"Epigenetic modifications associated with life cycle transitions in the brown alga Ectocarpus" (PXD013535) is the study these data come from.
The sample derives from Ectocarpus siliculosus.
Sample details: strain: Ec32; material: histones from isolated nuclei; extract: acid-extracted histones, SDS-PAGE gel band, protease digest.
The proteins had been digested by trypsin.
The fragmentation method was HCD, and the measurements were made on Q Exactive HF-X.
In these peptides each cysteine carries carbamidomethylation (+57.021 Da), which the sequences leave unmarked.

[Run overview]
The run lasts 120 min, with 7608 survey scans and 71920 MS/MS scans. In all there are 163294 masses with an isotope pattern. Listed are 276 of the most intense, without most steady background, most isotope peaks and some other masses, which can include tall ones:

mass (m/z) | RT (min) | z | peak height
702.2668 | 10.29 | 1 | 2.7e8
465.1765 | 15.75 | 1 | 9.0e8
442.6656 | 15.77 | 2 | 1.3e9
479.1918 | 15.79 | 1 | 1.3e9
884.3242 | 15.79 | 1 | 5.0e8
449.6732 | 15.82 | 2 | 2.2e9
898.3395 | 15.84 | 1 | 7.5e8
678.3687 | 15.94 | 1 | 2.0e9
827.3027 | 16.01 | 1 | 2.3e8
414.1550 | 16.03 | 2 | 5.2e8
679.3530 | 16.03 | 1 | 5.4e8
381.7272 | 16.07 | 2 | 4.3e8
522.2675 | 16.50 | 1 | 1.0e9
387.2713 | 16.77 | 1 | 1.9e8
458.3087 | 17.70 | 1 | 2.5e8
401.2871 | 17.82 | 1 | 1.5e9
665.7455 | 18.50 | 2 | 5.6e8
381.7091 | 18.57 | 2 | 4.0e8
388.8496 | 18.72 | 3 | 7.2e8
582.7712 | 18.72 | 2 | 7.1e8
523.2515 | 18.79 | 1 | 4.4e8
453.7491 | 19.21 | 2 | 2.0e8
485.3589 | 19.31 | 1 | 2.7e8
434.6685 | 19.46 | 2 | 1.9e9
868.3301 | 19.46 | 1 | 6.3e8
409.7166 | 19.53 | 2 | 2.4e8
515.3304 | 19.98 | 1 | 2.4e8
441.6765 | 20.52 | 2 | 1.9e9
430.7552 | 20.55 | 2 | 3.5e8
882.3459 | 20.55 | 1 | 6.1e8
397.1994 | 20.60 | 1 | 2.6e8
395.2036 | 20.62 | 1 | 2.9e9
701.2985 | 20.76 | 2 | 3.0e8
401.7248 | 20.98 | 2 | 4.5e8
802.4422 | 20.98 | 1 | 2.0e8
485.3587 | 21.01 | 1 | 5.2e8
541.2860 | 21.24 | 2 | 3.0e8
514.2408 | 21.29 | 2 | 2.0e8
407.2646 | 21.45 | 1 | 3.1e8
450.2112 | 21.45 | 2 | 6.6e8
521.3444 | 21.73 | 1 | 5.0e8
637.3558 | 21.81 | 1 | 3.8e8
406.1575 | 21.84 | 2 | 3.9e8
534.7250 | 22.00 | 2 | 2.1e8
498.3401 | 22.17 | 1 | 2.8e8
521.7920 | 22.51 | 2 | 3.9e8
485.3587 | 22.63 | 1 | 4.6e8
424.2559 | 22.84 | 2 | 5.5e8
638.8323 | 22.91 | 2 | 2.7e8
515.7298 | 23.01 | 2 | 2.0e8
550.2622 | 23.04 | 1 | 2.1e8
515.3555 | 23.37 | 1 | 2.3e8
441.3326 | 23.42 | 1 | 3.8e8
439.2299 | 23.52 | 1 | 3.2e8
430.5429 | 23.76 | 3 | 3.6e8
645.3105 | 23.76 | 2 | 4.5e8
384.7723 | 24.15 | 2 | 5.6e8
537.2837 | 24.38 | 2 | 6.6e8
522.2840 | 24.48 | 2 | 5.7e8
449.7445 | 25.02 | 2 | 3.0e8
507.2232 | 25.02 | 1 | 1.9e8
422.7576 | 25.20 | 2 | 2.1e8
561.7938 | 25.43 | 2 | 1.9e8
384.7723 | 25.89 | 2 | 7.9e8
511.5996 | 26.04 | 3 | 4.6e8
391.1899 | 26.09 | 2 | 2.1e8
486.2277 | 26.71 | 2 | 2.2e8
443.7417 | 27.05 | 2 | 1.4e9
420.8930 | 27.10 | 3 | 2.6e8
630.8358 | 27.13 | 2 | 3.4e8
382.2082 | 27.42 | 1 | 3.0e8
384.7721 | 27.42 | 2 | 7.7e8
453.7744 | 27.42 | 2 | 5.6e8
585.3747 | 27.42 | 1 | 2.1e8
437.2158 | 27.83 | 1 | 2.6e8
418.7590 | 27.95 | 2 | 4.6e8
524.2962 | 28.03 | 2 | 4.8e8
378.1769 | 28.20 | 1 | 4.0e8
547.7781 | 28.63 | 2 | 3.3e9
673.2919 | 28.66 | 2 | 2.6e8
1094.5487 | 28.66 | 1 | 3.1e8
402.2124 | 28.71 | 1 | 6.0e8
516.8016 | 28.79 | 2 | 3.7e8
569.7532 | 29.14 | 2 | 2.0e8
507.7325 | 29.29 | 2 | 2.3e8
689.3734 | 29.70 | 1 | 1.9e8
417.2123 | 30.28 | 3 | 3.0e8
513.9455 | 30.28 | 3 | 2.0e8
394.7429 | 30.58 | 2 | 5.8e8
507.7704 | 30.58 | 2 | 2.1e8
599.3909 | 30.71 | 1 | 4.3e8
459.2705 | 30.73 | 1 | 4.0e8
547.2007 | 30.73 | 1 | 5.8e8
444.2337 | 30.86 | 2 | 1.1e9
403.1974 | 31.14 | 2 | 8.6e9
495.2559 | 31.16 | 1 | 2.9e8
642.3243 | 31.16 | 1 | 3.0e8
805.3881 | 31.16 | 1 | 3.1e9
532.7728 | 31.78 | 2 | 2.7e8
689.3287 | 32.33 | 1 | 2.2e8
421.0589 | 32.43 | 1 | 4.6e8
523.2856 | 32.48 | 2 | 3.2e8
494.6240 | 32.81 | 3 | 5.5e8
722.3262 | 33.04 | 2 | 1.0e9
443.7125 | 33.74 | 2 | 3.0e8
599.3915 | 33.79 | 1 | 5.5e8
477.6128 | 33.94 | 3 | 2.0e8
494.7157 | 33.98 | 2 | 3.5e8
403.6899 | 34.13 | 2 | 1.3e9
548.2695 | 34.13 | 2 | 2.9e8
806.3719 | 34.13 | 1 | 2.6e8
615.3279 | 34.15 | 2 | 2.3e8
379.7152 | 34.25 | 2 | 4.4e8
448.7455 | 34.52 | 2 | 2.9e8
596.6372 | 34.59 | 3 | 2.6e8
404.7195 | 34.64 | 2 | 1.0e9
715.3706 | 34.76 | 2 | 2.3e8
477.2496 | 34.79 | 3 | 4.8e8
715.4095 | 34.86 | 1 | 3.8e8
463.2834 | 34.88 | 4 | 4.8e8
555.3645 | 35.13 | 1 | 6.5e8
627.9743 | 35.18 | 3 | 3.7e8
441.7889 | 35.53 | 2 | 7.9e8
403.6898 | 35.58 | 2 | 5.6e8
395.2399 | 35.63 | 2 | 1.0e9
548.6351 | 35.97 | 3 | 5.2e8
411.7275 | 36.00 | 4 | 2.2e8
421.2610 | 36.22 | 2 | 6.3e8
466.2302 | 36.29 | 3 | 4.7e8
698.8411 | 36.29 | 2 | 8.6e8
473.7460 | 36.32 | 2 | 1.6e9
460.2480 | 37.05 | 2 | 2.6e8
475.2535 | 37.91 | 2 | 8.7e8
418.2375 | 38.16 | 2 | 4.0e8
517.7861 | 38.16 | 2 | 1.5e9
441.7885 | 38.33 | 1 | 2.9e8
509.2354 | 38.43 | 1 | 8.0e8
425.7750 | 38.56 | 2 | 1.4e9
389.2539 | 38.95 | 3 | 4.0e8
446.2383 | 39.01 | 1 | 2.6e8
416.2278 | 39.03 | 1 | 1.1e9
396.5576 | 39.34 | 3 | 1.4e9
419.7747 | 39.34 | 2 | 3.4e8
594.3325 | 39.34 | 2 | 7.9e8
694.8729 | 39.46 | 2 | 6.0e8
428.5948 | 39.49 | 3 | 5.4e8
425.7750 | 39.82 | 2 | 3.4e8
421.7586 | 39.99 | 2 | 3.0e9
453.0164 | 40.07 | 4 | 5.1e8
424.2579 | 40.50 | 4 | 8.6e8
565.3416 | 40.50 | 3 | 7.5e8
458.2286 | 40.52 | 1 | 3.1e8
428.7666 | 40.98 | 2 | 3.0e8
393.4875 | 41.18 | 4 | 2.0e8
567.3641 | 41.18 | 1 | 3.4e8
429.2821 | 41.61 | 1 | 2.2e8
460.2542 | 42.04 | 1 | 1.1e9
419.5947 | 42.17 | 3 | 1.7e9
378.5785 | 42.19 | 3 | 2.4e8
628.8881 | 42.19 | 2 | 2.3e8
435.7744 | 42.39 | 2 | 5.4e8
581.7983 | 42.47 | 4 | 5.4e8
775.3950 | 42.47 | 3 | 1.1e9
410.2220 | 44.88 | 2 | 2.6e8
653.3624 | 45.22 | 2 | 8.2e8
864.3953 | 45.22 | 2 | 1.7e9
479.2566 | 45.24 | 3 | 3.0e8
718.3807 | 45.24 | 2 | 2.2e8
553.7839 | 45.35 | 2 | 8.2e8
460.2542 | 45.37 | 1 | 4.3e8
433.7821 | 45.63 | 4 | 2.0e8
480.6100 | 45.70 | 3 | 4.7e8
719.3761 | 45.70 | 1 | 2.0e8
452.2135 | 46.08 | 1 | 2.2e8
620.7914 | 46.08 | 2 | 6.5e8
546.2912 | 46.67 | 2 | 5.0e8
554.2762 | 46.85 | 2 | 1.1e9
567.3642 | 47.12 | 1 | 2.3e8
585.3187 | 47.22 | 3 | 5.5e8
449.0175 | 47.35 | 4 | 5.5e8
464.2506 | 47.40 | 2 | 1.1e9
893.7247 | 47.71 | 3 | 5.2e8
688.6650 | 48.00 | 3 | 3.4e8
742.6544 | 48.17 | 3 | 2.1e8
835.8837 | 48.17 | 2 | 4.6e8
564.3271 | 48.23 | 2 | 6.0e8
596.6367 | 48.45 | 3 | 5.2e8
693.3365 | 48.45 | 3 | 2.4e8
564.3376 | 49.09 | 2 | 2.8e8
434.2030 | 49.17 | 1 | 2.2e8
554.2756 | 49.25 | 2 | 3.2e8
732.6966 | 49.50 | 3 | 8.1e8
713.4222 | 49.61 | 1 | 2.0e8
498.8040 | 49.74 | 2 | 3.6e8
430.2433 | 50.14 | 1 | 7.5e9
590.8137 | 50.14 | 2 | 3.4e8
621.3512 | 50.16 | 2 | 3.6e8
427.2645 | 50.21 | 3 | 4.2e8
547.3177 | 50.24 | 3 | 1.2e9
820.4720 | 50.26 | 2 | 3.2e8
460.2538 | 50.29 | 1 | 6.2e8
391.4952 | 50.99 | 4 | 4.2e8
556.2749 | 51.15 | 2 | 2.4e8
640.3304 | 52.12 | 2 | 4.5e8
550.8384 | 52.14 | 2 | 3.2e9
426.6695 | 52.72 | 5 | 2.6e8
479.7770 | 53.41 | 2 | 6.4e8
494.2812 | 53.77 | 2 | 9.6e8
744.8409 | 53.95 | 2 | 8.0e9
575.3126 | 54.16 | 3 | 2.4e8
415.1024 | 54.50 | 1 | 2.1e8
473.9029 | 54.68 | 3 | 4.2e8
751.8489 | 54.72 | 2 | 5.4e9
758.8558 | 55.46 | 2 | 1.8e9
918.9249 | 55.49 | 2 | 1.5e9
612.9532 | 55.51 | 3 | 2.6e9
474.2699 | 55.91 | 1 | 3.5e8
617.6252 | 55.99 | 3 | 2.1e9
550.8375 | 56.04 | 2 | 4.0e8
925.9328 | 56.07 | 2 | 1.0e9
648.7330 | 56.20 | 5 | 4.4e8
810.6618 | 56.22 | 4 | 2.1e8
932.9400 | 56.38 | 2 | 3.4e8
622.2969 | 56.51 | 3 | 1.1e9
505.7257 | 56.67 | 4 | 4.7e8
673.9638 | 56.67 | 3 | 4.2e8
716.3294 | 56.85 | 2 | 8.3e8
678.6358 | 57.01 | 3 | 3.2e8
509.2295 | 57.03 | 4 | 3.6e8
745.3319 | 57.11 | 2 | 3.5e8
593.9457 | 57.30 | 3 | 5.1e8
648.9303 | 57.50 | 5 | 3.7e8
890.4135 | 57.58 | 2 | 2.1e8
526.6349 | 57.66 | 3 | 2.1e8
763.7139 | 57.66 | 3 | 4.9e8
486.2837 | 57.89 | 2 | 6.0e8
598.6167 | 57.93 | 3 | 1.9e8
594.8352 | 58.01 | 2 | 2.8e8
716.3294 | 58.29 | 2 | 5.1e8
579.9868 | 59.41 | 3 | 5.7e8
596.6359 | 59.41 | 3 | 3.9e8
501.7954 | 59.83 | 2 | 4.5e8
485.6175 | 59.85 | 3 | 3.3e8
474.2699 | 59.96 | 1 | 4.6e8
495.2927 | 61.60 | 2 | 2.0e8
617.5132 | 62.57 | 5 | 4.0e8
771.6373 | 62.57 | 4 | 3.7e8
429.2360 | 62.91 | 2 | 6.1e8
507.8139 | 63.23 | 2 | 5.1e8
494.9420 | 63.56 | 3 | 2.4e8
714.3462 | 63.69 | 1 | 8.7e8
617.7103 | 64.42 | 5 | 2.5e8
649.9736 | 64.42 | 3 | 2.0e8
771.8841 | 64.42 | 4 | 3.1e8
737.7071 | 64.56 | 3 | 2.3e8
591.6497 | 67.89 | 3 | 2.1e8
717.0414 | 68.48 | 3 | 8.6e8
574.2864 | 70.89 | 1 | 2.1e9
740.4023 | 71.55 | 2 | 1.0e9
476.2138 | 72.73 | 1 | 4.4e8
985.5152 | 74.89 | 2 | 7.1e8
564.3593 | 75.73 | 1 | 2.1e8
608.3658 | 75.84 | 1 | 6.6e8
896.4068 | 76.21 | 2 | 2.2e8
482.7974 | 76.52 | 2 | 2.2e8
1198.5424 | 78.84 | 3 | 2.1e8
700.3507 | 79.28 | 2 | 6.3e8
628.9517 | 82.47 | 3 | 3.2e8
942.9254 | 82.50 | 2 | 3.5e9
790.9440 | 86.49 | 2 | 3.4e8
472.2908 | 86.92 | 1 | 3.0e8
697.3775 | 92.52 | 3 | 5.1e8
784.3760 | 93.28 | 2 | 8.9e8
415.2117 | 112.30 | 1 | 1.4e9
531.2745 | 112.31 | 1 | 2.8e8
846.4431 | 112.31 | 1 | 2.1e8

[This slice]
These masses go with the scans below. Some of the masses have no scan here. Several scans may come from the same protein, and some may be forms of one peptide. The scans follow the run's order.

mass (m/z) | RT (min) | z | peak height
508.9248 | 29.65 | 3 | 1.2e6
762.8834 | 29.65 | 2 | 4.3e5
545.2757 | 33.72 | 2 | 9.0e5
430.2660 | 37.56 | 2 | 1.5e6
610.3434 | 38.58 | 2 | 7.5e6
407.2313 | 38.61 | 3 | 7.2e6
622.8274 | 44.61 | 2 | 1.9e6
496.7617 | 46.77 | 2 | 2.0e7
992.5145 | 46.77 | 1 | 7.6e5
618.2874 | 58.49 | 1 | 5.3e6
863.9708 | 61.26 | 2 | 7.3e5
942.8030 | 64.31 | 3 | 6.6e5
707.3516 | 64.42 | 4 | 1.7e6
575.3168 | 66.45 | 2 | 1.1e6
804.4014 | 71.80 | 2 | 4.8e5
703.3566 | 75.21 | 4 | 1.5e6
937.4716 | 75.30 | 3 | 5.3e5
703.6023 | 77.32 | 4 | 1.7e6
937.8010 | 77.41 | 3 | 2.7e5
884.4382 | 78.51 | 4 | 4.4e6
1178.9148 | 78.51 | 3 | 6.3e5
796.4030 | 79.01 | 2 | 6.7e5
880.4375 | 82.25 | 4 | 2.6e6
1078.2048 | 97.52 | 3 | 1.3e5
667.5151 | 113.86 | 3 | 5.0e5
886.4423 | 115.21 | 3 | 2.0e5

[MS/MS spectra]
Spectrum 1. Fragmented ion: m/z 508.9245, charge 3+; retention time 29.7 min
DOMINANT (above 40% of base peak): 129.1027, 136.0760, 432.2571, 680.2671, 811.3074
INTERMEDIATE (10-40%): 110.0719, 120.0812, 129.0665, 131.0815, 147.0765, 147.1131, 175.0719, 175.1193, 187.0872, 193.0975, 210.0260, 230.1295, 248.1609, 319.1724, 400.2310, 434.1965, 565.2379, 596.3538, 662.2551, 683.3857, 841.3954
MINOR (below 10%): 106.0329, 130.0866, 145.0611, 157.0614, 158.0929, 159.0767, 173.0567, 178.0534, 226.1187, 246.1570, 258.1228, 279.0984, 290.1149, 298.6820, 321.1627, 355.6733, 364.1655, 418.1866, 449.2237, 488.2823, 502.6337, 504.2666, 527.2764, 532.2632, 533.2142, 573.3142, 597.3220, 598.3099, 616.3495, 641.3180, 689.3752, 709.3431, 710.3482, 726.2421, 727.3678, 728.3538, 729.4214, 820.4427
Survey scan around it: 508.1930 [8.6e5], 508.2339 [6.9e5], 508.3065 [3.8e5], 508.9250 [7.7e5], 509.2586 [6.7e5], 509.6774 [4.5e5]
Hits:
1. AGSM[Oxidation]QTLHSPVAGPR	almost certain
Protein: Importin N-terminal domain-containing protein (Esi_0013_0190, D8LEE3)
Labelled peaks:
ion	m/z
y1	175.1193
y6	596.3538
Imm-H	110.0719
y7	683.3857
b2	129.0665
y4	400.2310
y11-NH3++	573.3142
y14++	727.3678
y6++	298.6820
y8	820.4427
y1-NH3	158.0929

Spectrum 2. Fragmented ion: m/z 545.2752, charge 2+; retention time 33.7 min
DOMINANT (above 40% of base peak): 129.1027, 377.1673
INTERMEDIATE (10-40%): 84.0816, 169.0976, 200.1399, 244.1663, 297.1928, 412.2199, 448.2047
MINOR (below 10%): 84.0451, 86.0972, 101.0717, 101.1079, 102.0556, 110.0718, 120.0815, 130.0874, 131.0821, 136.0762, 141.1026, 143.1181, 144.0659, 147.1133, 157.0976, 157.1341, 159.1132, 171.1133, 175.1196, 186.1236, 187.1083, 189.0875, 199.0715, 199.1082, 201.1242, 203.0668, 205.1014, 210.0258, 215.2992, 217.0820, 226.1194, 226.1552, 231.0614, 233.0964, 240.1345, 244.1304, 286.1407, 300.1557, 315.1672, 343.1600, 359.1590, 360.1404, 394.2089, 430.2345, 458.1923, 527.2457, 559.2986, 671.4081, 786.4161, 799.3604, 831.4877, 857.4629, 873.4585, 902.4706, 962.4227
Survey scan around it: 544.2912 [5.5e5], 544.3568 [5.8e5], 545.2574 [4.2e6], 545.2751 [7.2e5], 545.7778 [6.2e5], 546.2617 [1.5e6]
Hits:
1. DTDSGVTAVPK	about even
Protein: E2 ubiquitin-conjugating enzyme (Esi_0188_0020, D7FPB6), if the peptide is right
Labelled peaks:
ion	m/z
y1-H2O	129.1027
Imm-K-NH3	84.0816
y2	244.1663
a2	189.0875
y1	147.1133
b2	217.0820
b2-H2O	199.0715
y1-NH3	130.0874
y9	873.4585
Imm-K	101.1079
y7	671.4081
y2-H2O	226.1552

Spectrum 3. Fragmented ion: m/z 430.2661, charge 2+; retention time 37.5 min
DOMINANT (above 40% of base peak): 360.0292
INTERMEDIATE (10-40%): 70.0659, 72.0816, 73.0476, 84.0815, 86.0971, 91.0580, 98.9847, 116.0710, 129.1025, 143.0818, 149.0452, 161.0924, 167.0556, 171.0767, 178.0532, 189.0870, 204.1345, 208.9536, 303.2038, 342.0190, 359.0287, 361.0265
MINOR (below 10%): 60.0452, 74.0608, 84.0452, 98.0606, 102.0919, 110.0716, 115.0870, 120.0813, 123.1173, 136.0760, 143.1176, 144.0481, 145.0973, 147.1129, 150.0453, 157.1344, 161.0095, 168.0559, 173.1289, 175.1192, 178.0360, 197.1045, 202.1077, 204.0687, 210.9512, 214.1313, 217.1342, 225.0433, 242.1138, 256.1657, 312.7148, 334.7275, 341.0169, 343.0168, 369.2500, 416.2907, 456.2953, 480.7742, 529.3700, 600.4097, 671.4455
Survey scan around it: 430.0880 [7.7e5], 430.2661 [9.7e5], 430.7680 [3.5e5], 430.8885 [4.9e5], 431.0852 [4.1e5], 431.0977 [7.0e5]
Hits:
1. STAALIVGK	almost certain
Protein: Importin N-terminal domain-containing protein (Esi_0013_0190, D8LEE3)
Labelled peaks:
ion	m/z
Imm-L/I	86.0971
y1-H2O	129.1025
a2	161.0924
Imm-V	72.0816
b2	189.0870
b2-H2O	171.0767
y3	303.2038
y2	204.1345
Imm-K-NH3	84.0815
y1	147.1129
int AAL	256.1657
Imm-T	74.0608
b3-H2O	242.1138
y7	671.4455
y6	600.4097
int AALI	369.2500
y5	529.3700
y4	416.2907
a1	60.0452

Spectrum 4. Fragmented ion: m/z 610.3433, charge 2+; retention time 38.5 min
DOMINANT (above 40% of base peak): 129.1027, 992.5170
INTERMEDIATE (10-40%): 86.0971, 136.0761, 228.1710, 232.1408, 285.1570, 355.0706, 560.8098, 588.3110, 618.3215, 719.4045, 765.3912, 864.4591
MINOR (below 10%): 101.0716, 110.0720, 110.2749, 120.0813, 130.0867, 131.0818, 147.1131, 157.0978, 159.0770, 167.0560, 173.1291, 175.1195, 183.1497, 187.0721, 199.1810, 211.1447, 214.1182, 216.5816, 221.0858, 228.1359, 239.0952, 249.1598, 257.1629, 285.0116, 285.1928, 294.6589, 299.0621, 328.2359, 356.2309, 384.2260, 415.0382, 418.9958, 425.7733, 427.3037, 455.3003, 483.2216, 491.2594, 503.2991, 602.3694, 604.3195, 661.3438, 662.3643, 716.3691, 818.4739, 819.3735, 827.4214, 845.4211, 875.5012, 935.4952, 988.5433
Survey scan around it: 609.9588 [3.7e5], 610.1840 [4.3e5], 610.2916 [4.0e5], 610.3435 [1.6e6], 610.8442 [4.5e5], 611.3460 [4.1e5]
Hits:
1. VKGAVFGTIDGR	almost certain
Protein: thioredoxin-dependent peroxiredoxin (Esi_0254_0022, D8LJF6)
Labelled peaks:
ion	m/z
y10	992.5170
y2	232.1408
y7	765.3912
y11++	560.8098
y8	864.4591
y6	618.3215
b2	228.1710
Imm-L/I	86.0971
b4	356.2309
y1	175.1195
y9	935.4952
Imm-F	120.0813
b5	455.3003
int GAV	228.1359
a5	427.3037
int KGA	257.1629
b2-NH3	211.1447
b10	988.5433
a4	328.2359
b6	602.3694
b3	285.1928

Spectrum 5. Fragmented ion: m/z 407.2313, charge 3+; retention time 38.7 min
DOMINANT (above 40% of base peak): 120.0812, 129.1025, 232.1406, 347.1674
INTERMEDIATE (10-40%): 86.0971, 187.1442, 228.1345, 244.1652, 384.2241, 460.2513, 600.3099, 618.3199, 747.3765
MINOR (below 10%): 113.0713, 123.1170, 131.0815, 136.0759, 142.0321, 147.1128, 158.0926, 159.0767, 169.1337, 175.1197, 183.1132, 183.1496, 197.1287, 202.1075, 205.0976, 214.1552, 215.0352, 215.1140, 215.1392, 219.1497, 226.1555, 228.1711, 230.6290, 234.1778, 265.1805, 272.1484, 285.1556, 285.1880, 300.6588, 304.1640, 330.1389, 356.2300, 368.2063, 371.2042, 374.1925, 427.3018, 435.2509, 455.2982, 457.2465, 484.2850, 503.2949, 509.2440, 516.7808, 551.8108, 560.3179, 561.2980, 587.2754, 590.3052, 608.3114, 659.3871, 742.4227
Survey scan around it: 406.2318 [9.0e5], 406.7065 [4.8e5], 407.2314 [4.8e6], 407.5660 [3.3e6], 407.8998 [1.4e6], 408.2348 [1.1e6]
The same neutral mass as scan 4, at another charge and at about the same time. Shared peaks include that scan's b2, b4, b5, y1, y2 and y6.
Hits:
1. VKGAVFGTIDGR	almost certain
Protein: thioredoxin-dependent peroxiredoxin (Esi_0254_0022, D8LJF6)
Labelled peaks:
ion	m/z
Imm-F	120.0812
y2	232.1406
y3	347.1674
Imm-L/I	86.0971
y4	460.2513
y6	618.3199
y6-H2O	600.3099
y7-H2O	747.3765
int GAV	228.1345
int TI-CO	187.1442
y1	175.1197
b5	455.2982
b4	356.2300
y5	561.2980
y6-H2O++	300.6588
y7-H2O++	374.1925
int GT	159.0767
y1-NH3	158.0926
y4++	230.6290
int TI	215.1392
int GT-CO	131.0815
b2	228.1711
b5-H2O++	219.1497
int TI-H2O	197.1287
y5-H2O++	272.1484
b7	659.3871
a5	427.3018
int FG	205.0976
y2-NH3	215.1140
y3-NH3	330.1389
b8-H2O	742.4227
int VFG	304.1640

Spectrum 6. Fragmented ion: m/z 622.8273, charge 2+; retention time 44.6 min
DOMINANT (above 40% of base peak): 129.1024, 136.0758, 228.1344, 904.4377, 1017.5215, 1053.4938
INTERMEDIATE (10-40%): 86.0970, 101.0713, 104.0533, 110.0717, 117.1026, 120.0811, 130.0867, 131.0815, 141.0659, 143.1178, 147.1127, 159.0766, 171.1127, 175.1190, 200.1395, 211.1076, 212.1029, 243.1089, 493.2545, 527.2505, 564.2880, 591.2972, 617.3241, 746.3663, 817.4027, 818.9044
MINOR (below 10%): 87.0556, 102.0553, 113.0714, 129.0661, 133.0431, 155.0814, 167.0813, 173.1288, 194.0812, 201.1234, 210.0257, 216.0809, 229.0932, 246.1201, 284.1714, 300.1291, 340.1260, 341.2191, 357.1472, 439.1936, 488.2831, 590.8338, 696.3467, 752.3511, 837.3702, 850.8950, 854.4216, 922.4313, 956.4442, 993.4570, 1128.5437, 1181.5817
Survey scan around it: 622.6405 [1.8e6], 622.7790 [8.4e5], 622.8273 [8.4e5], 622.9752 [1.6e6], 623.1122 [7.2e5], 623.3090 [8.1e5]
Hits:
1. VQLSAEEEAIR	almost certain
Protein: Importin N-terminal domain-containing protein (Esi_0013_0190, D8LEE3)
Labelled peaks:
ion	m/z
b2	228.1344
y9	1017.5215
y8	904.4377
Imm-L/I	86.0970
y1	175.1190
b2-NH3	211.1076
y7	817.4027
Imm-Q	101.0713
y5	617.3241
y6	746.3663
a2	200.1395
y10-H2O++	564.2880
b3	341.2191
int LS-CO	173.1288
int LS	201.1234
y10-NH3	1128.5437
Imm-E	102.0553
y4	488.2831
Likely interfering peptide: ASAGGNQVKPGFQMGGGFR (3+), giving b2 159.0766, y5 493.2545, y7 752.3511, y9 956.4442, y10 1053.4938, y11 1181.5817

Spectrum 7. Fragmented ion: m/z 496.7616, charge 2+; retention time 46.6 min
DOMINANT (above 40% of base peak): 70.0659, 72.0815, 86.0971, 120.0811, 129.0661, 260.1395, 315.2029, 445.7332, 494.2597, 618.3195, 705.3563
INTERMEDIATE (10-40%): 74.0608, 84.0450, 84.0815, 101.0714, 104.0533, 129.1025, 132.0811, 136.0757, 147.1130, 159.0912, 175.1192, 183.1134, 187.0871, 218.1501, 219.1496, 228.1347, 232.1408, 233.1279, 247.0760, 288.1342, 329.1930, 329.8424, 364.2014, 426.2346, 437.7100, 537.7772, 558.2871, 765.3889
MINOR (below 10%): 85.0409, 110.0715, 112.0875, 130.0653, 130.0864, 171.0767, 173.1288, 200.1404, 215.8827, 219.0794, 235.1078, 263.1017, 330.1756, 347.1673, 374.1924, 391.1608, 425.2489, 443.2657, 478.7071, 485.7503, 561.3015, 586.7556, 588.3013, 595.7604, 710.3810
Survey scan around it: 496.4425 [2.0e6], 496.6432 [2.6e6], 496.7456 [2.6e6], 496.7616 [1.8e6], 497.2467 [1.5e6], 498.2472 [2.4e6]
Against scan 4, this peptide measures about 227.16 Da lighter. Shared peaks include that scan's y1, y2, y6 and y7. Shifted by that mass: that scan's b4 to 129.0661 (b2 here), b5 to 228.1347 (b3 here).
Hits:
1. GAVFGTIDGR	almost certain
Protein: thioredoxin-dependent peroxiredoxin (Esi_0254_0022, D8LJF6)
Labelled peaks:
ion	m/z
Imm-L/I	86.0971
Imm-V	72.0815
Imm-F	120.0811
b2	129.0661
y6	618.3195
y7	765.3889
b3	228.1347
y2	232.1408
Imm-T	74.0608
a2	101.0714
y1	175.1192
y5	561.3015
y7-H2O++	374.1924
a3	200.1404
y3	347.1673
Imm-R-NH3	112.0875

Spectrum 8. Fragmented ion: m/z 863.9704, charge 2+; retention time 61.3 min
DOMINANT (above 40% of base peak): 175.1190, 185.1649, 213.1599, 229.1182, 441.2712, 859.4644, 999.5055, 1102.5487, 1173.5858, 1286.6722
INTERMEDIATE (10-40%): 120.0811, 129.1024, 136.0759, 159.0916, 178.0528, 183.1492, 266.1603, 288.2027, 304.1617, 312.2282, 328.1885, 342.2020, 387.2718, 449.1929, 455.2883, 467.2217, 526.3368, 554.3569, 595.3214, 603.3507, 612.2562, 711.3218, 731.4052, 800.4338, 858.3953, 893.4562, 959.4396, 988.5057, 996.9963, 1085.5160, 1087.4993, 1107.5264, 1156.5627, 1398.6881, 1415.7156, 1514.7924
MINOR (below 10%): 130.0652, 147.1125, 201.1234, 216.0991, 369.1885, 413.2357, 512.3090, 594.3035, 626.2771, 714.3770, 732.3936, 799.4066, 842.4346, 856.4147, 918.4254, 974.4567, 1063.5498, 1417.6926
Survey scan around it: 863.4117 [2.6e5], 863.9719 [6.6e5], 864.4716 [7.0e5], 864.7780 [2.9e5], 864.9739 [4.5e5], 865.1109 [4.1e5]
Hits:
1. LVVELANEQQSEVIR	almost certain
Protein: Importin N-terminal domain-containing protein (Esi_0013_0190, D8LEE3)
Labelled peaks:
ion	m/z
y10	1173.5858
b2	213.1599
y9	1102.5487
a2	185.1649
y11	1286.6722
int VE	229.1182
b4	441.2712
y1	175.1190
y7	859.4644
y12	1415.7156
int VEL	342.2020
y8	988.5057
y6	731.4052
b3	312.2282
y5	603.3507
y13	1514.7924
y2	288.2027
y3	387.2718
y10-NH3	1156.5627
y9-NH3	1085.5160
b5	554.3569
int VVE	328.1885
y12-NH3	1398.6881
y7-NH3	842.4346
int VE-CO	201.1234
int QS	216.0991
y6-NH3	714.3770

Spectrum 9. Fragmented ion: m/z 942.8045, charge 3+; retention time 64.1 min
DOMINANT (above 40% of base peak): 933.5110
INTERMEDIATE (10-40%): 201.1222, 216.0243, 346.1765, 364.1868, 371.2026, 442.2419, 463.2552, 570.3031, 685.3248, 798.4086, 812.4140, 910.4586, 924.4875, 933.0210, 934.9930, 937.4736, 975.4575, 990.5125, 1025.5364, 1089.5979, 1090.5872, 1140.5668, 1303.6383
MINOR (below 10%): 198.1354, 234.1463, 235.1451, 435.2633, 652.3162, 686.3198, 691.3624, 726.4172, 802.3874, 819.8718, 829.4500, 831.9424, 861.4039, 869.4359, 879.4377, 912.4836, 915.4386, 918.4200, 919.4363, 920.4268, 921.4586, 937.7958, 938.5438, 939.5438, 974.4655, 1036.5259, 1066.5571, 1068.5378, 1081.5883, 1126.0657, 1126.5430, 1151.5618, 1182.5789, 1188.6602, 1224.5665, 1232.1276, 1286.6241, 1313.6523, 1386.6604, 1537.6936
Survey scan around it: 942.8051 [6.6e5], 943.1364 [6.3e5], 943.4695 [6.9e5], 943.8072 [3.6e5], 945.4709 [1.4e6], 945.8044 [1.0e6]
Hits:
1. VTYVLDKNGVVTSM[Oxidation]YDNLLDGAAHSK	almost certain
Protein: thioredoxin-dependent peroxiredoxin (Esi_0254_0022, D8LJF6)
Labelled peaks:
ion	m/z
b8	933.5110
y8	798.4086
y6	570.3031
y7	685.3248
b3-H2O	346.1765
b10	1089.5979
y11	1140.5668
y12	1303.6383
b3	364.1868
y10	1025.5364
b4	463.2552
y4	442.2419
b2	201.1222
b9	990.5125
y3	371.2026
y22++	1182.5789
y12++	652.3162
b11	1188.6602
y2	234.1463
a4	435.2633
y20++	1068.5378
y15++	819.8718
y14	1537.6936
b6	691.3624
y13-CH4SO	1386.6604
y24++	1313.6523
y12-NH3	1286.6241
y20-CH4SO++	1036.5259
y23++	1232.1276

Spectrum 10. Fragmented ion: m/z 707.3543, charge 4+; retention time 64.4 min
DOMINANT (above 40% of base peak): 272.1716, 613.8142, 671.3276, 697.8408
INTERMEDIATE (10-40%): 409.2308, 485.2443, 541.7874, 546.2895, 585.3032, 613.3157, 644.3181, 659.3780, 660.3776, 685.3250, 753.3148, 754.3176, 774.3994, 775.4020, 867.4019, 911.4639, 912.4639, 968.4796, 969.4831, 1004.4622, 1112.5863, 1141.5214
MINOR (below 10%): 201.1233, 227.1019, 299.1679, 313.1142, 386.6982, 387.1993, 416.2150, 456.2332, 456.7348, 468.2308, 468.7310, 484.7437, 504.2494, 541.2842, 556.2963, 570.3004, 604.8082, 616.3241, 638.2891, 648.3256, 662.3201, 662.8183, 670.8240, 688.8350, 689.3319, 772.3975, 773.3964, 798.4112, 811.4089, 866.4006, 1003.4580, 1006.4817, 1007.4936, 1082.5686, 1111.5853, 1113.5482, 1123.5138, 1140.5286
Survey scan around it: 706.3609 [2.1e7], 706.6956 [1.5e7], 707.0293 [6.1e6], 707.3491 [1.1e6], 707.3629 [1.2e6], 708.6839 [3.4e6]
Same neutral mass as scan 9, at another charge and at about the same time. The peaks in common include scan 9's b2, y6, y7 and y8.
Hits:
1. VTYVLDKNGVVTSM[Oxidation]YDNLLDGAAHSK	about even
Protein: thioredoxin-dependent peroxiredoxin (Esi_0254_0022, D8LJF6), if the peptide is right
Labelled peaks:
ion	m/z
y7	685.3250
y8	798.4112
y6	570.3004
b18-NH3++	1006.4817
b2	201.1233

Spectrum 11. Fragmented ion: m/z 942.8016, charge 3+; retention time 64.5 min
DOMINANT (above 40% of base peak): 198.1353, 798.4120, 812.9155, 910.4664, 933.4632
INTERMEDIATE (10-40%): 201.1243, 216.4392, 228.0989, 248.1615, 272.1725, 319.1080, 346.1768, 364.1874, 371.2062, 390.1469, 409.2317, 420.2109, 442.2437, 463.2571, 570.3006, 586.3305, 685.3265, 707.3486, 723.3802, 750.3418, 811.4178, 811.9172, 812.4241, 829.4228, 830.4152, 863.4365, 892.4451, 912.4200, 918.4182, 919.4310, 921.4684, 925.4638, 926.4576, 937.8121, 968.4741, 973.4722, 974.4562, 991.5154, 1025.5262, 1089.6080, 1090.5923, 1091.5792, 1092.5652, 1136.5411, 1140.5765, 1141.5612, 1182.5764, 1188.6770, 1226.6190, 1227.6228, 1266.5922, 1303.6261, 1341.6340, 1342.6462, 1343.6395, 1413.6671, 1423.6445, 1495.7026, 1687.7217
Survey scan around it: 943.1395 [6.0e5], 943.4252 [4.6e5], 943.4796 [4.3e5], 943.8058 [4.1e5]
Same precursor as scan 9 and at about the same time. Recurring here: scan 9's y4, y6, y7, y8, y10, y11, y12 and y22++.
Hits:
1. VTYVLDKNGVVTSM[Oxidation]YDNLLDGAAHSK	almost certain
Protein: thioredoxin-dependent peroxiredoxin (Esi_0254_0022, D8LJF6)
Labelled peaks:
ion	m/z
y8	798.4120
y6	570.3006
y11	1140.5765
y7	685.3265
b3-H2O	346.1768
y12	1303.6261
b3	364.1874
b10	1089.6080
b11	1188.6770
y10	1025.5262
prec-CH4SO+++	921.4684
y3	371.2062
b4	463.2571
b2	201.1243
y22++	1182.5764
y4	442.2437
b11-NH3++	586.3305
b16-H2O++	892.4451

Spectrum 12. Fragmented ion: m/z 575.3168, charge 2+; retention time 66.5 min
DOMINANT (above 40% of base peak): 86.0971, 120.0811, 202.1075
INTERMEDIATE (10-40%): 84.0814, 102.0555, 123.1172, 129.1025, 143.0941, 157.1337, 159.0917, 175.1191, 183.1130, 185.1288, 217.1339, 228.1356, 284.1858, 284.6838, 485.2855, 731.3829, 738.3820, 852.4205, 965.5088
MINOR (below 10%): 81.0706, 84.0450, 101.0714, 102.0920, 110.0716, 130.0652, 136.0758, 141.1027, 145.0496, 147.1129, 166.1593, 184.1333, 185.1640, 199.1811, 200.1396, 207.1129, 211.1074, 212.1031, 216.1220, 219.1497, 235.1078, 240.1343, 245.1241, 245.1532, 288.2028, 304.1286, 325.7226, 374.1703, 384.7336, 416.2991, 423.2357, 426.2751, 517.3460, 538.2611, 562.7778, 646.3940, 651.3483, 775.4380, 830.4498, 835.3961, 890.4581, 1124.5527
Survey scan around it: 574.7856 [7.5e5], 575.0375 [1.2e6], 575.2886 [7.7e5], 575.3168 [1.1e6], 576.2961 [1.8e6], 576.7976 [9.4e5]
Hits:
1. ALINSLDFTR	almost certain
Protein: Importin N-terminal domain-containing protein (Esi_0013_0190, D8LEE3)
Labelled peaks:
ion	m/z
Imm-L/I	86.0971
Imm-F	120.0811
a2	157.1337
y7	852.4205
b2	185.1288
y1	175.1191
y6	738.3820
y8	965.5088
y4	538.2611
y3	423.2357
y7-NH3	835.3961
y5	651.3483
Likely interfering peptide: INPFEKQWESFDEETKLR (4+), giving b2 228.1356, y2 288.2028, y3 416.2991, y4 517.3460, y5 646.3940, y7 890.4581, y9 1124.5527

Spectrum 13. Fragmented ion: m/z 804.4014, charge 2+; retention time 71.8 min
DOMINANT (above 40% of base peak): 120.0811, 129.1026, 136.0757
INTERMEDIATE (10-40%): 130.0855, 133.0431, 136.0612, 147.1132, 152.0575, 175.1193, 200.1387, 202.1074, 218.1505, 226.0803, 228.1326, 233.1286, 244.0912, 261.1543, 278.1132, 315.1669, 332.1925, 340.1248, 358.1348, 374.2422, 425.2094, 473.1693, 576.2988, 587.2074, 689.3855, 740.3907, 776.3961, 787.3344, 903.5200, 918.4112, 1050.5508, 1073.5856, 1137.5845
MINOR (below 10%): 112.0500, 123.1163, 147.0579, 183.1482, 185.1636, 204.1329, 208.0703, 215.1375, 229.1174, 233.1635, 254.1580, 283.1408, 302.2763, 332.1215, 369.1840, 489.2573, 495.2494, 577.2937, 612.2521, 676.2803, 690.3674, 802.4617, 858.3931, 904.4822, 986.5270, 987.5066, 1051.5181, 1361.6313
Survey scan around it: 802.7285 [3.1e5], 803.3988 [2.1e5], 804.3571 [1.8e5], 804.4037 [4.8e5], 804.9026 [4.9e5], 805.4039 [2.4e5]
Hits:
1. ENNLSM[Oxidation]TLLSDIGGK	almost certain
Protein: thioredoxin-dependent peroxiredoxin (Esi_0254_0022, D8LJF6)
Labelled peaks:
ion	m/z
y1-H2O	129.1026
b3-H2O	340.1248
y6	576.2988
y3	261.1543
y11	1137.5845
b3	358.1348
y1	147.1132
y7	689.3855
b2	244.0912
y4	374.2422
y11-CH4SO	1073.5856
y9	903.5200
y10	1050.5508
int NLS	315.1669
b2-H2O	226.0803
y1-NH3	130.0855
int IGG	228.1326
y2	204.1329
y5	489.2573
y8	802.4617

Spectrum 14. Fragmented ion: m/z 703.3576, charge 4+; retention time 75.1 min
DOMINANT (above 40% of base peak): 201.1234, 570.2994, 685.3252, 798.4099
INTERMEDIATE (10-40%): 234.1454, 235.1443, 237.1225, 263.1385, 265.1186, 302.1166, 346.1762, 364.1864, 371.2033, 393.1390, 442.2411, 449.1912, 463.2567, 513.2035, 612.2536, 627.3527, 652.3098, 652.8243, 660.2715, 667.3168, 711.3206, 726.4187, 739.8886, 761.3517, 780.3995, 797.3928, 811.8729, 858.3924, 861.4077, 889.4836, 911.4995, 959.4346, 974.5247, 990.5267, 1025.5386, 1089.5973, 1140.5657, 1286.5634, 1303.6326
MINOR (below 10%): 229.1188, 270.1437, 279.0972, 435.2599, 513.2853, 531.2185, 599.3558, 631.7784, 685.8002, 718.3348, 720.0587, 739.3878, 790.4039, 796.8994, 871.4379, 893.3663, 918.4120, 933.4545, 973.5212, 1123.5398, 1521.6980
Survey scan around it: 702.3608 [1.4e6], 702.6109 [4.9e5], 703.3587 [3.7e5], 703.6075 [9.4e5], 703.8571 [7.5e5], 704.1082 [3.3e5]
Compared with scan 11, the neutral mass is about 15.98 Da lighter. The peaks in common include scan 11's y3, y4, y6, y7, y8, y10, y11 and y12.
Hits:
1. VTYVLDKNGVVTSMYDNLLDGAAHSK	almost certain
Protein: thioredoxin-dependent peroxiredoxin (Esi_0254_0022, D8LJF6)
Labelled peaks:
ion	m/z
y7	685.3252
y8	798.4099
y6	570.2994
b2	201.1234
b9	990.5267
y11	1140.5657
b3-H2O	346.1762
int YV-CO	235.1443
b10	1089.5973
y12	1303.6326
y10	1025.5386
y3	371.2033
y9	911.4995
b3	364.1864
y15++	811.8729
y14++	761.3517
int YV	263.1385
y4	442.2411
y2	234.1454
y12++	652.3098
y16++	861.4077
int TY	265.1186
int TY-CO	237.1225
b4	463.2567
int YDN	393.1390
y7-H2O	667.3168
y8-H2O	780.3995
int LD	229.1188
y14	1521.6980
int YD	279.0972
y5	513.2853
y11-NH3	1123.5398
a4	435.2599

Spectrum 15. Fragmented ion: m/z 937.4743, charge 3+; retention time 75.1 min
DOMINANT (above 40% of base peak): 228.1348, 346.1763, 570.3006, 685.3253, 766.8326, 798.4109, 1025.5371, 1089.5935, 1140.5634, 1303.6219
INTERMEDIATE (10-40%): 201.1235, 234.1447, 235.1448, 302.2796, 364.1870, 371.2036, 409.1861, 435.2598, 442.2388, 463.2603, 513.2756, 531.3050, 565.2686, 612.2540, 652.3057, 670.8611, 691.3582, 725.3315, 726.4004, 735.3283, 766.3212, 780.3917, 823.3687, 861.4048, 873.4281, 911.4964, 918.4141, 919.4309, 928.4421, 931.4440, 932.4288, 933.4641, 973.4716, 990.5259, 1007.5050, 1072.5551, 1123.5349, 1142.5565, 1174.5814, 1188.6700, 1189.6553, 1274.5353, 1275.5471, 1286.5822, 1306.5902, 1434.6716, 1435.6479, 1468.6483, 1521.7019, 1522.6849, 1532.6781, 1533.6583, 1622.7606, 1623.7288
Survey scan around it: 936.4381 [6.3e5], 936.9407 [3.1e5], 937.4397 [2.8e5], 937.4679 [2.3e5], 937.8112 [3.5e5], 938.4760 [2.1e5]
Same neutral mass as scan 14, at another charge and at about the same time. Recurring here: that scan's y7, y8, y9, y10, y11, y12, y14 and y16++.
Hits:
1. VTYVLDKNGVVTSMYDNLLDGAAHSK	almost certain
Protein: thioredoxin-dependent peroxiredoxin (Esi_0254_0022, D8LJF6)
Labelled peaks:
ion	m/z
y8	798.4109
y7	685.3253
y11	1140.5634
y6	570.3006
y12	1303.6219
b3-H2O	346.1763
b10	1089.5935
int NL	228.1348
y10	1025.5371
b9	990.5259
b3	364.1870
y3	371.2036
y4	442.2388
b2	201.1235
y15	1622.7606
y9	911.4964
b11	1188.6700
b4	463.2603
y13	1434.6716
y14	1521.7019
y2	234.1447
y22++	1174.5814
y8-H2O	780.3917
y16++	861.4048
a4	435.2598
b6	691.3582
b10-NH3	1072.5551
y11-NH3	1123.5349
y5	513.2756

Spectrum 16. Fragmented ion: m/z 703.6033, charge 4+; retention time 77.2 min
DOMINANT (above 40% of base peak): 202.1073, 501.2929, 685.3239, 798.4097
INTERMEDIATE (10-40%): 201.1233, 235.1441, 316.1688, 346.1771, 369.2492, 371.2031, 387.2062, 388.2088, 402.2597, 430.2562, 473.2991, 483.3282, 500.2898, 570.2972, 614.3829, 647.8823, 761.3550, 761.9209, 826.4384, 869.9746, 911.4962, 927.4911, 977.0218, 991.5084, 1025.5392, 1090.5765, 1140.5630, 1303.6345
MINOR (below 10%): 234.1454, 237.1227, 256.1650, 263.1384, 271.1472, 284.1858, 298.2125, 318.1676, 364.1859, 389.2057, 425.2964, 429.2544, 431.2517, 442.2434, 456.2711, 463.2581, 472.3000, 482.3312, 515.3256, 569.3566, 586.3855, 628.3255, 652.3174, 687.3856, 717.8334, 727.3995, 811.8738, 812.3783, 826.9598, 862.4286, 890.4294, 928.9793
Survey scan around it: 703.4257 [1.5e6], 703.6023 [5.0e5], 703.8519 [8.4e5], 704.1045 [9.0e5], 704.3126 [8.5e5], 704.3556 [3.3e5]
Against scan 14, this peptide measures about 0.98 Da heavier. Recurring here: that scan's y8, y9, y10, y11, y12, y12++, y14++ and y15++. Shifted by that mass: that scan's b9 to 991.5084, b10 to 1090.5765.
Hits:
1. VTYVLDKN[Deamidated]GVVTSMYDNLLDGAAHSK	highly likely
Protein: thioredoxin-dependent peroxiredoxin (Esi_0254_0022, D8LJF6)
Labelled peaks:
ion	m/z
y7	685.3239
y8	798.4097
y6	570.2972
b2	201.1233
b10	1090.5765
y11	1140.5630
b3-H2O	346.1771
b9	991.5084
y3	371.2031
y12	1303.6345
y10	1025.5392
y14++	761.3550
y9	911.4962
b3	364.1859
y12++	652.3174
y4	442.2434
y15++ isotope	812.3783
y2	234.1454
y15++	811.8738
int GVV	256.1650
b4	463.2581
y13++	717.8334

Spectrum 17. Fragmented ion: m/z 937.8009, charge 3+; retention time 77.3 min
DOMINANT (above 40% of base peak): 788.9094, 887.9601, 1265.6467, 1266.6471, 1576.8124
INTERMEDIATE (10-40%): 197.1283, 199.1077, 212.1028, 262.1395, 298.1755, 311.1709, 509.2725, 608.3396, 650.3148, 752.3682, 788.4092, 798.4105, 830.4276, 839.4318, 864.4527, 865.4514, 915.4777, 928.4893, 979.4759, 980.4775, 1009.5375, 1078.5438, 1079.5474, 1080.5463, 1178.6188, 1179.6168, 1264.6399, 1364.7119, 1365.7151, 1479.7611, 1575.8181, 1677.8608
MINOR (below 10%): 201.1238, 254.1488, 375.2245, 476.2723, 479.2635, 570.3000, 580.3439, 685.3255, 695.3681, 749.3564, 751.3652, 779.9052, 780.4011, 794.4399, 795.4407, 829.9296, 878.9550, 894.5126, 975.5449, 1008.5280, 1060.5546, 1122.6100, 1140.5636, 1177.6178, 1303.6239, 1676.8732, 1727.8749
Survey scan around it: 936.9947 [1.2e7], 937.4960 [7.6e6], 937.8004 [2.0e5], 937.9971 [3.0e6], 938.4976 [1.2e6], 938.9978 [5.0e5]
Hits:
1. VTYVLDKN[Deamidated]GVVTSMYDNLLDGAAHSK	about even
Protein: thioredoxin-dependent peroxiredoxin (Esi_0254_0022, D8LJF6), if the peptide is right
Labelled peaks:
ion	m/z
y8	798.4105
y8-H2O	780.4011
y7	685.3255
y11	1140.5636
y6	570.3000
b2	201.1238
y12	1303.6239

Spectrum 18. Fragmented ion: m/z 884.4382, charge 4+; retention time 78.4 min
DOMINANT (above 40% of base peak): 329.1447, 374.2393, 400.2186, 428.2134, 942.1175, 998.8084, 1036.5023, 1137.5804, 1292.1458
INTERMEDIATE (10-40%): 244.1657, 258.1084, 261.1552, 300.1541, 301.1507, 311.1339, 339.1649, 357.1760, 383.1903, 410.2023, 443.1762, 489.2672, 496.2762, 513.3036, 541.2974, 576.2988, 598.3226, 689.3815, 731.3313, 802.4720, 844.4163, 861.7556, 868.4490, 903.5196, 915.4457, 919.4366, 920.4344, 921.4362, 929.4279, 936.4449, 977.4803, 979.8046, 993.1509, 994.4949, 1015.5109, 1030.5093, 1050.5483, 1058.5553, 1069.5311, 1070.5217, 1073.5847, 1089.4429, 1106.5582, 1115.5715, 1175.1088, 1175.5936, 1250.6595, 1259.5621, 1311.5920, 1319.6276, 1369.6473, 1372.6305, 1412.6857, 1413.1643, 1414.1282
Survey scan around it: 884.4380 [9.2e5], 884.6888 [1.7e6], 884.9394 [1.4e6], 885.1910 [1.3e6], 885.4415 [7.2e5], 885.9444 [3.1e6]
Compared with scan 13, this peptide measures about 1926.94 Da heavier. The peaks in common include scan 13's y4, y5, y6, y7, y8, y9, y10 and y11.
Hits:
1. AGAEVIGISSDADHTEFVKENNLSM[Oxidation]TLLSDIGGK	almost certain
Protein: thioredoxin-dependent peroxiredoxin (Esi_0254_0022, D8LJF6)
Labelled peaks:
ion	m/z
b5	428.2134
y28+++	998.8084
b4	329.1447
y29+++	1036.5023
y11	1137.5804
a5	400.2186
y4	374.2393
y26+++	942.1175
y3	261.1552
y7	689.3815
y6	576.2988
int GAE	258.1084
y9	903.5196
int GAEV	357.1760
b6	541.2974
y11-CH4SO	1073.5847
a4	301.1507
int AEV	300.1541
y26++	1412.6857
b4-H2O	311.1339
y27+++	979.8046
y10	1050.5483
a6	513.3036
y8	802.4720
b5-H2O	410.2023
b7	598.3226
y20++	1106.5582
y12	1250.6595
y16++	868.4490
y30+++	1069.5311
y5	489.2672

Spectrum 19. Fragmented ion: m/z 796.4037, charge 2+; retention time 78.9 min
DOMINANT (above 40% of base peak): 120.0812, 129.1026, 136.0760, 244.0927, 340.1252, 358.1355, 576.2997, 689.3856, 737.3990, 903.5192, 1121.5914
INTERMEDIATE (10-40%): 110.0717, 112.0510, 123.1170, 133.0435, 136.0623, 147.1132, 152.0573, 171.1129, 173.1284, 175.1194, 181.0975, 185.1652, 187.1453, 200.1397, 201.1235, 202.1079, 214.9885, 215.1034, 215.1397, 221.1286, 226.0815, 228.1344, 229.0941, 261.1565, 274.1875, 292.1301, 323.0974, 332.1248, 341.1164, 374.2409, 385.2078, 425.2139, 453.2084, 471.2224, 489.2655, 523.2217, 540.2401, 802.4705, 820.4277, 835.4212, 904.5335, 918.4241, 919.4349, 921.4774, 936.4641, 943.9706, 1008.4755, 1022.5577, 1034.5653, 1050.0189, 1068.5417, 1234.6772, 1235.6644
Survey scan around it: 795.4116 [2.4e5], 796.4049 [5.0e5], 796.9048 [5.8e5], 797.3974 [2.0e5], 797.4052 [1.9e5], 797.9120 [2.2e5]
Compared with scan 13, this peptide measures about 16.00 Da lighter. Recurring here: scan 13's y1, y3, y4, y5, y6, y7, y8 and y9. Moved by the same mass: that scan's y10 to 1034.5653, y11 to 1121.5914.
Hits:
1. ENNLSMTLLSDIGGK	almost certain
Protein: thioredoxin-dependent peroxiredoxin (Esi_0254_0022, D8LJF6)
Labelled peaks:
ion	m/z
y11	1121.5914
b3-H2O	340.1252
y9	903.5192
y6	576.2997
b3	358.1355
y1-H2O	129.1026
b2	244.0927
y7	689.3856
y3	261.1565
int NL-CO	200.1397
y8	802.4705
y10	1034.5653
y4	374.2409
b2-H2O	226.0815
y5	489.2655
int TL	215.1397
y1	147.1132
b4-H2O	453.2084
int NL	228.1344
b5-H2O	540.2401
b4	471.2224
int LS	201.1235
y12	1234.6772
int LS-CO	173.1284
int IG	171.1129
int TL-CO	187.1453
int NN	229.0941

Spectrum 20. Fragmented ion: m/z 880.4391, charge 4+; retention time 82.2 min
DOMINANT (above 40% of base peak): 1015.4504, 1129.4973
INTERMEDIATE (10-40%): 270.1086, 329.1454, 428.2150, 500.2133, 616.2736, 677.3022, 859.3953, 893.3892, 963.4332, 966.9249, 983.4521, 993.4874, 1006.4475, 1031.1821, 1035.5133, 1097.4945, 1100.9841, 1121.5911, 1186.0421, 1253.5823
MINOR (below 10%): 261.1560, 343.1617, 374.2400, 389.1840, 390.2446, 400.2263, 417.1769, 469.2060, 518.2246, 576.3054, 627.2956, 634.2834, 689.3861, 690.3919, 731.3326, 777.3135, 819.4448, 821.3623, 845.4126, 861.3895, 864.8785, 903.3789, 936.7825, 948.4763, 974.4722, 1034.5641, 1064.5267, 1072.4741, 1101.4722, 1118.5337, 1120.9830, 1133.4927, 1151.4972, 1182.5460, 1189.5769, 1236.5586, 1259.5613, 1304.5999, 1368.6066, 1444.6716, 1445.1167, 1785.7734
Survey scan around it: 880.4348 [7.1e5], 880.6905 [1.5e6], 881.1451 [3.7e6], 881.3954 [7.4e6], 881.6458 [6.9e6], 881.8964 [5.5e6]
Compared with scan 18, the neutral mass is about 16.00 Da lighter. Recurring here: that scan's b4, b5, y3, y4, y6 and y7. Shifted by that mass, divided by the ion's charge: scan 18's y10 to 1034.5641, y11 to 1121.5911, y26+++ to 936.7825, y27+++ to 974.4722, y28+++ to 993.4874.
Hits:
1. AGAEVIGISSDADHTEFVKENNLSMTLLSDIGGK	highly likely
Protein: thioredoxin-dependent peroxiredoxin (Esi_0254_0022, D8LJF6)
Labelled peaks:
ion	m/z
y28+++	993.4874
b5	428.2150
y11	1121.5911
b4	329.1454
y29+++	1031.1821
y4	374.2400
y10	1034.5641
y6	576.3054
y7	689.3861
y26+++	936.7825
y27+++	974.4722
y3	261.1560
Likely interfering peptide: NVEGSFPGDFTLGGNPFGSSWDAM[Oxidation]SEETQASKR (4+), giving b3 343.1617, y3 390.2446, b6 634.2834, y6 690.3919, b7 731.3326, y8 948.4763, y9 1035.5133, b11 1151.4972, y10 1182.5460, y11 1253.5823, y12 1368.6066, y16 1785.7734

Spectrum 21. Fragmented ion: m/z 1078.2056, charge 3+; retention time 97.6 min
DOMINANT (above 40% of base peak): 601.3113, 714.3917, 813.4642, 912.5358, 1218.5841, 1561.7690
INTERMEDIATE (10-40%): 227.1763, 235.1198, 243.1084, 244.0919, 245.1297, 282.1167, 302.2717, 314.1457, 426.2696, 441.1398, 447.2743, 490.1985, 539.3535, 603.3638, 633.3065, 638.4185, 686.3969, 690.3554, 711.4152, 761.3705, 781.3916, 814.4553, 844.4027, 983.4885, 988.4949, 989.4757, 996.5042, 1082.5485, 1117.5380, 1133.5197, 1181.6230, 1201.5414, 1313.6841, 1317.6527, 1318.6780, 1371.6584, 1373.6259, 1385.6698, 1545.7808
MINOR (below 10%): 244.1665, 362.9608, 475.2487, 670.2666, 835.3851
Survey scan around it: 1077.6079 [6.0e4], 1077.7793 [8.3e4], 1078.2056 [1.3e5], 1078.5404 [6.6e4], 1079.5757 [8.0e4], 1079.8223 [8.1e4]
Hits:
1. LIAQLVDDDVVDQM[Oxidation]VPFVTENIQSANWR with an M+1 precursor	almost certain
Protein: Importin N-terminal domain-containing protein (Esi_0013_0190, D8LEE3)
Labelled peaks:
ion	m/z
y13	1561.7690
y10	1218.5841
y5	633.3065
y6	761.3705
y8	988.4949
y13++	781.3916
y11	1317.6527
b2	227.1763
b9	983.4885
b6	638.4185
b11	1181.6230
b4	426.2696
y10-NH3	1201.5414
y9	1117.5380
b5	539.3535
int VDQM[Oxidation]	490.1985
y3	475.2487

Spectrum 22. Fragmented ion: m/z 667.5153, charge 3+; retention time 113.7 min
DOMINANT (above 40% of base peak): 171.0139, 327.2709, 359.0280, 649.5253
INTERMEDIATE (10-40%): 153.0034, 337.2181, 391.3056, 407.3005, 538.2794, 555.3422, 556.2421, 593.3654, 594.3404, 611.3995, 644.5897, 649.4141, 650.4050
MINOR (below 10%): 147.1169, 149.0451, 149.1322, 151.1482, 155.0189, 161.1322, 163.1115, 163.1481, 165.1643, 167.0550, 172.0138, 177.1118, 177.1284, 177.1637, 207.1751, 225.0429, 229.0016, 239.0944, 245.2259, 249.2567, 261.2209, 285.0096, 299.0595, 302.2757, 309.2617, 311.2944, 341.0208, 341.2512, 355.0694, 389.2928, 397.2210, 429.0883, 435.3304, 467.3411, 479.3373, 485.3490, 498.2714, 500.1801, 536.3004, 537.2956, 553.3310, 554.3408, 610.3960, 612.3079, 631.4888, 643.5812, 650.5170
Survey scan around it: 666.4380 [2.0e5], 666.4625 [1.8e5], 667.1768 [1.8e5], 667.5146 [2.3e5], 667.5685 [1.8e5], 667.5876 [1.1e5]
Hits: no reliable match

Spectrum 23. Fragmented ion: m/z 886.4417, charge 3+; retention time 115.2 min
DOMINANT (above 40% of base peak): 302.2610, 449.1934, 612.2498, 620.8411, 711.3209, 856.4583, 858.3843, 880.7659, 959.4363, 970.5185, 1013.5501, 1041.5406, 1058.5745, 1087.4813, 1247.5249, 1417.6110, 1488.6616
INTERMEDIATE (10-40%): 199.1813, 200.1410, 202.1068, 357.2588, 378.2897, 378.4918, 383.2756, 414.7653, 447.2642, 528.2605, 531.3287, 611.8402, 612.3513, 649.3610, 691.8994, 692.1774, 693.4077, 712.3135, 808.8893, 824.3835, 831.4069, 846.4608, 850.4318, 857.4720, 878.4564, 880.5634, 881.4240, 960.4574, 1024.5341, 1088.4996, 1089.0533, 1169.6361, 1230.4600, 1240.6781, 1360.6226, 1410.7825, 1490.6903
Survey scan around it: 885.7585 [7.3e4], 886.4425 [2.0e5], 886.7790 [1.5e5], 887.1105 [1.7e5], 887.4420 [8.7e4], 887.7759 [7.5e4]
Hits: none found

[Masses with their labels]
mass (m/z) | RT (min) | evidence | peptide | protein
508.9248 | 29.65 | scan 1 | AGSM[Oxidation]QTLHSPVAGPR | Importin N-terminal domain-containing protein (D8LEE3)
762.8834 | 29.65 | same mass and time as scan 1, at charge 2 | AGSM[Oxidation]QTLHSPVAGPR | Importin N-terminal domain-containing protein (D8LEE3)
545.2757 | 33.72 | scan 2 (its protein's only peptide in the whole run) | DTDSGVTAVPK (uncertain) | E2 ubiquitin-conjugating enzyme (D7FPB6), if the peptide is right (rests on one peptide)
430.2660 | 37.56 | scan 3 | STAALIVGK | Importin N-terminal domain-containing protein (D8LEE3)
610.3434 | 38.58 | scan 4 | VKGAVFGTIDGR | thioredoxin-dependent peroxiredoxin (D8LJF6)
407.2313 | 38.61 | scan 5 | VKGAVFGTIDGR | thioredoxin-dependent peroxiredoxin (D8LJF6)
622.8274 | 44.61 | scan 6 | VQLSAEEEAIR | Importin N-terminal domain-containing protein (D8LEE3)
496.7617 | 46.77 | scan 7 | GAVFGTIDGR | thioredoxin-dependent peroxiredoxin (D8LJF6)
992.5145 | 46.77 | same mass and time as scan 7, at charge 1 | GAVFGTIDGR | thioredoxin-dependent peroxiredoxin (D8LJF6)
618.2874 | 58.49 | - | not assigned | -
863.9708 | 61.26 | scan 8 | LVVELANEQQSEVIR | Importin N-terminal domain-containing protein (D8LEE3)
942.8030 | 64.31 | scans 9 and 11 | VTYVLDKNGVVTSM[Oxidation]YDNLLDGAAHSK | thioredoxin-dependent peroxiredoxin (D8LJF6)
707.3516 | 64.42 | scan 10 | VTYVLDKNGVVTSM[Oxidation]YDNLLDGAAHSK (uncertain) | thioredoxin-dependent peroxiredoxin (D8LJF6), if the peptide is right
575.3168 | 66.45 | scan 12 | ALINSLDFTR | Importin N-terminal domain-containing protein (D8LEE3)
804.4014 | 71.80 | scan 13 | ENNLSM[Oxidation]TLLSDIGGK | thioredoxin-dependent peroxiredoxin (D8LJF6)
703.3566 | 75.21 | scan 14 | VTYVLDKNGVVTSMYDNLLDGAAHSK | thioredoxin-dependent peroxiredoxin (D8LJF6)
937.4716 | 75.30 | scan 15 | VTYVLDKNGVVTSMYDNLLDGAAHSK | thioredoxin-dependent peroxiredoxin (D8LJF6)
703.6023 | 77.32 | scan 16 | VTYVLDKN[Deamidated]GVVTSMYDNLLDGAAHSK | thioredoxin-dependent peroxiredoxin (D8LJF6)
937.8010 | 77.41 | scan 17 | VTYVLDKN[Deamidated]GVVTSMYDNLLDGAAHSK (only a guess) | thioredoxin-dependent peroxiredoxin (D8LJF6), if the peptide is right
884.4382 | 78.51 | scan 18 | AGAEVIGISSDADHTEFVKENNLSM[Oxidation]TLLSDIGGK | thioredoxin-dependent peroxiredoxin (D8LJF6)
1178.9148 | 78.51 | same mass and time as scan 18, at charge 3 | AGAEVIGISSDADHTEFVKENNLSM[Oxidation]TLLSDIGGK | thioredoxin-dependent peroxiredoxin (D8LJF6)
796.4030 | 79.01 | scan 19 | ENNLSMTLLSDIGGK | thioredoxin-dependent peroxiredoxin (D8LJF6)
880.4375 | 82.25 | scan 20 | AGAEVIGISSDADHTEFVKENNLSMTLLSDIGGK | thioredoxin-dependent peroxiredoxin (D8LJF6)
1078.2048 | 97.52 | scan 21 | LIAQLVDDDVVDQM[Oxidation]VPFVTENIQSANWR with an M+1 precursor | Importin N-terminal domain-containing protein (D8LEE3)
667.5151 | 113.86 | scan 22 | not assigned | -
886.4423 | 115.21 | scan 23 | not assigned | -

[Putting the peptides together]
- Scans 1, 3, 6, 8, 12 and 21: 6 peptides of Importin N-terminal domain-containing protein (Esi_0013_0190, D8LEE3). These scans cover residues 40-54, 63-73, 93-116, 197-206 and 353-380 of its 859 residues.
- Scans 4, 5, 7, 9, 11, 13, 14, 15, 16, 18, 19 and 20: 5 peptides of thioredoxin-dependent peroxiredoxin (Esi_0254_0022, D8LJF6). These scans cover residues 62-95 and 102-139 of its 147 residues. Scans 10 and 17 may belong here too.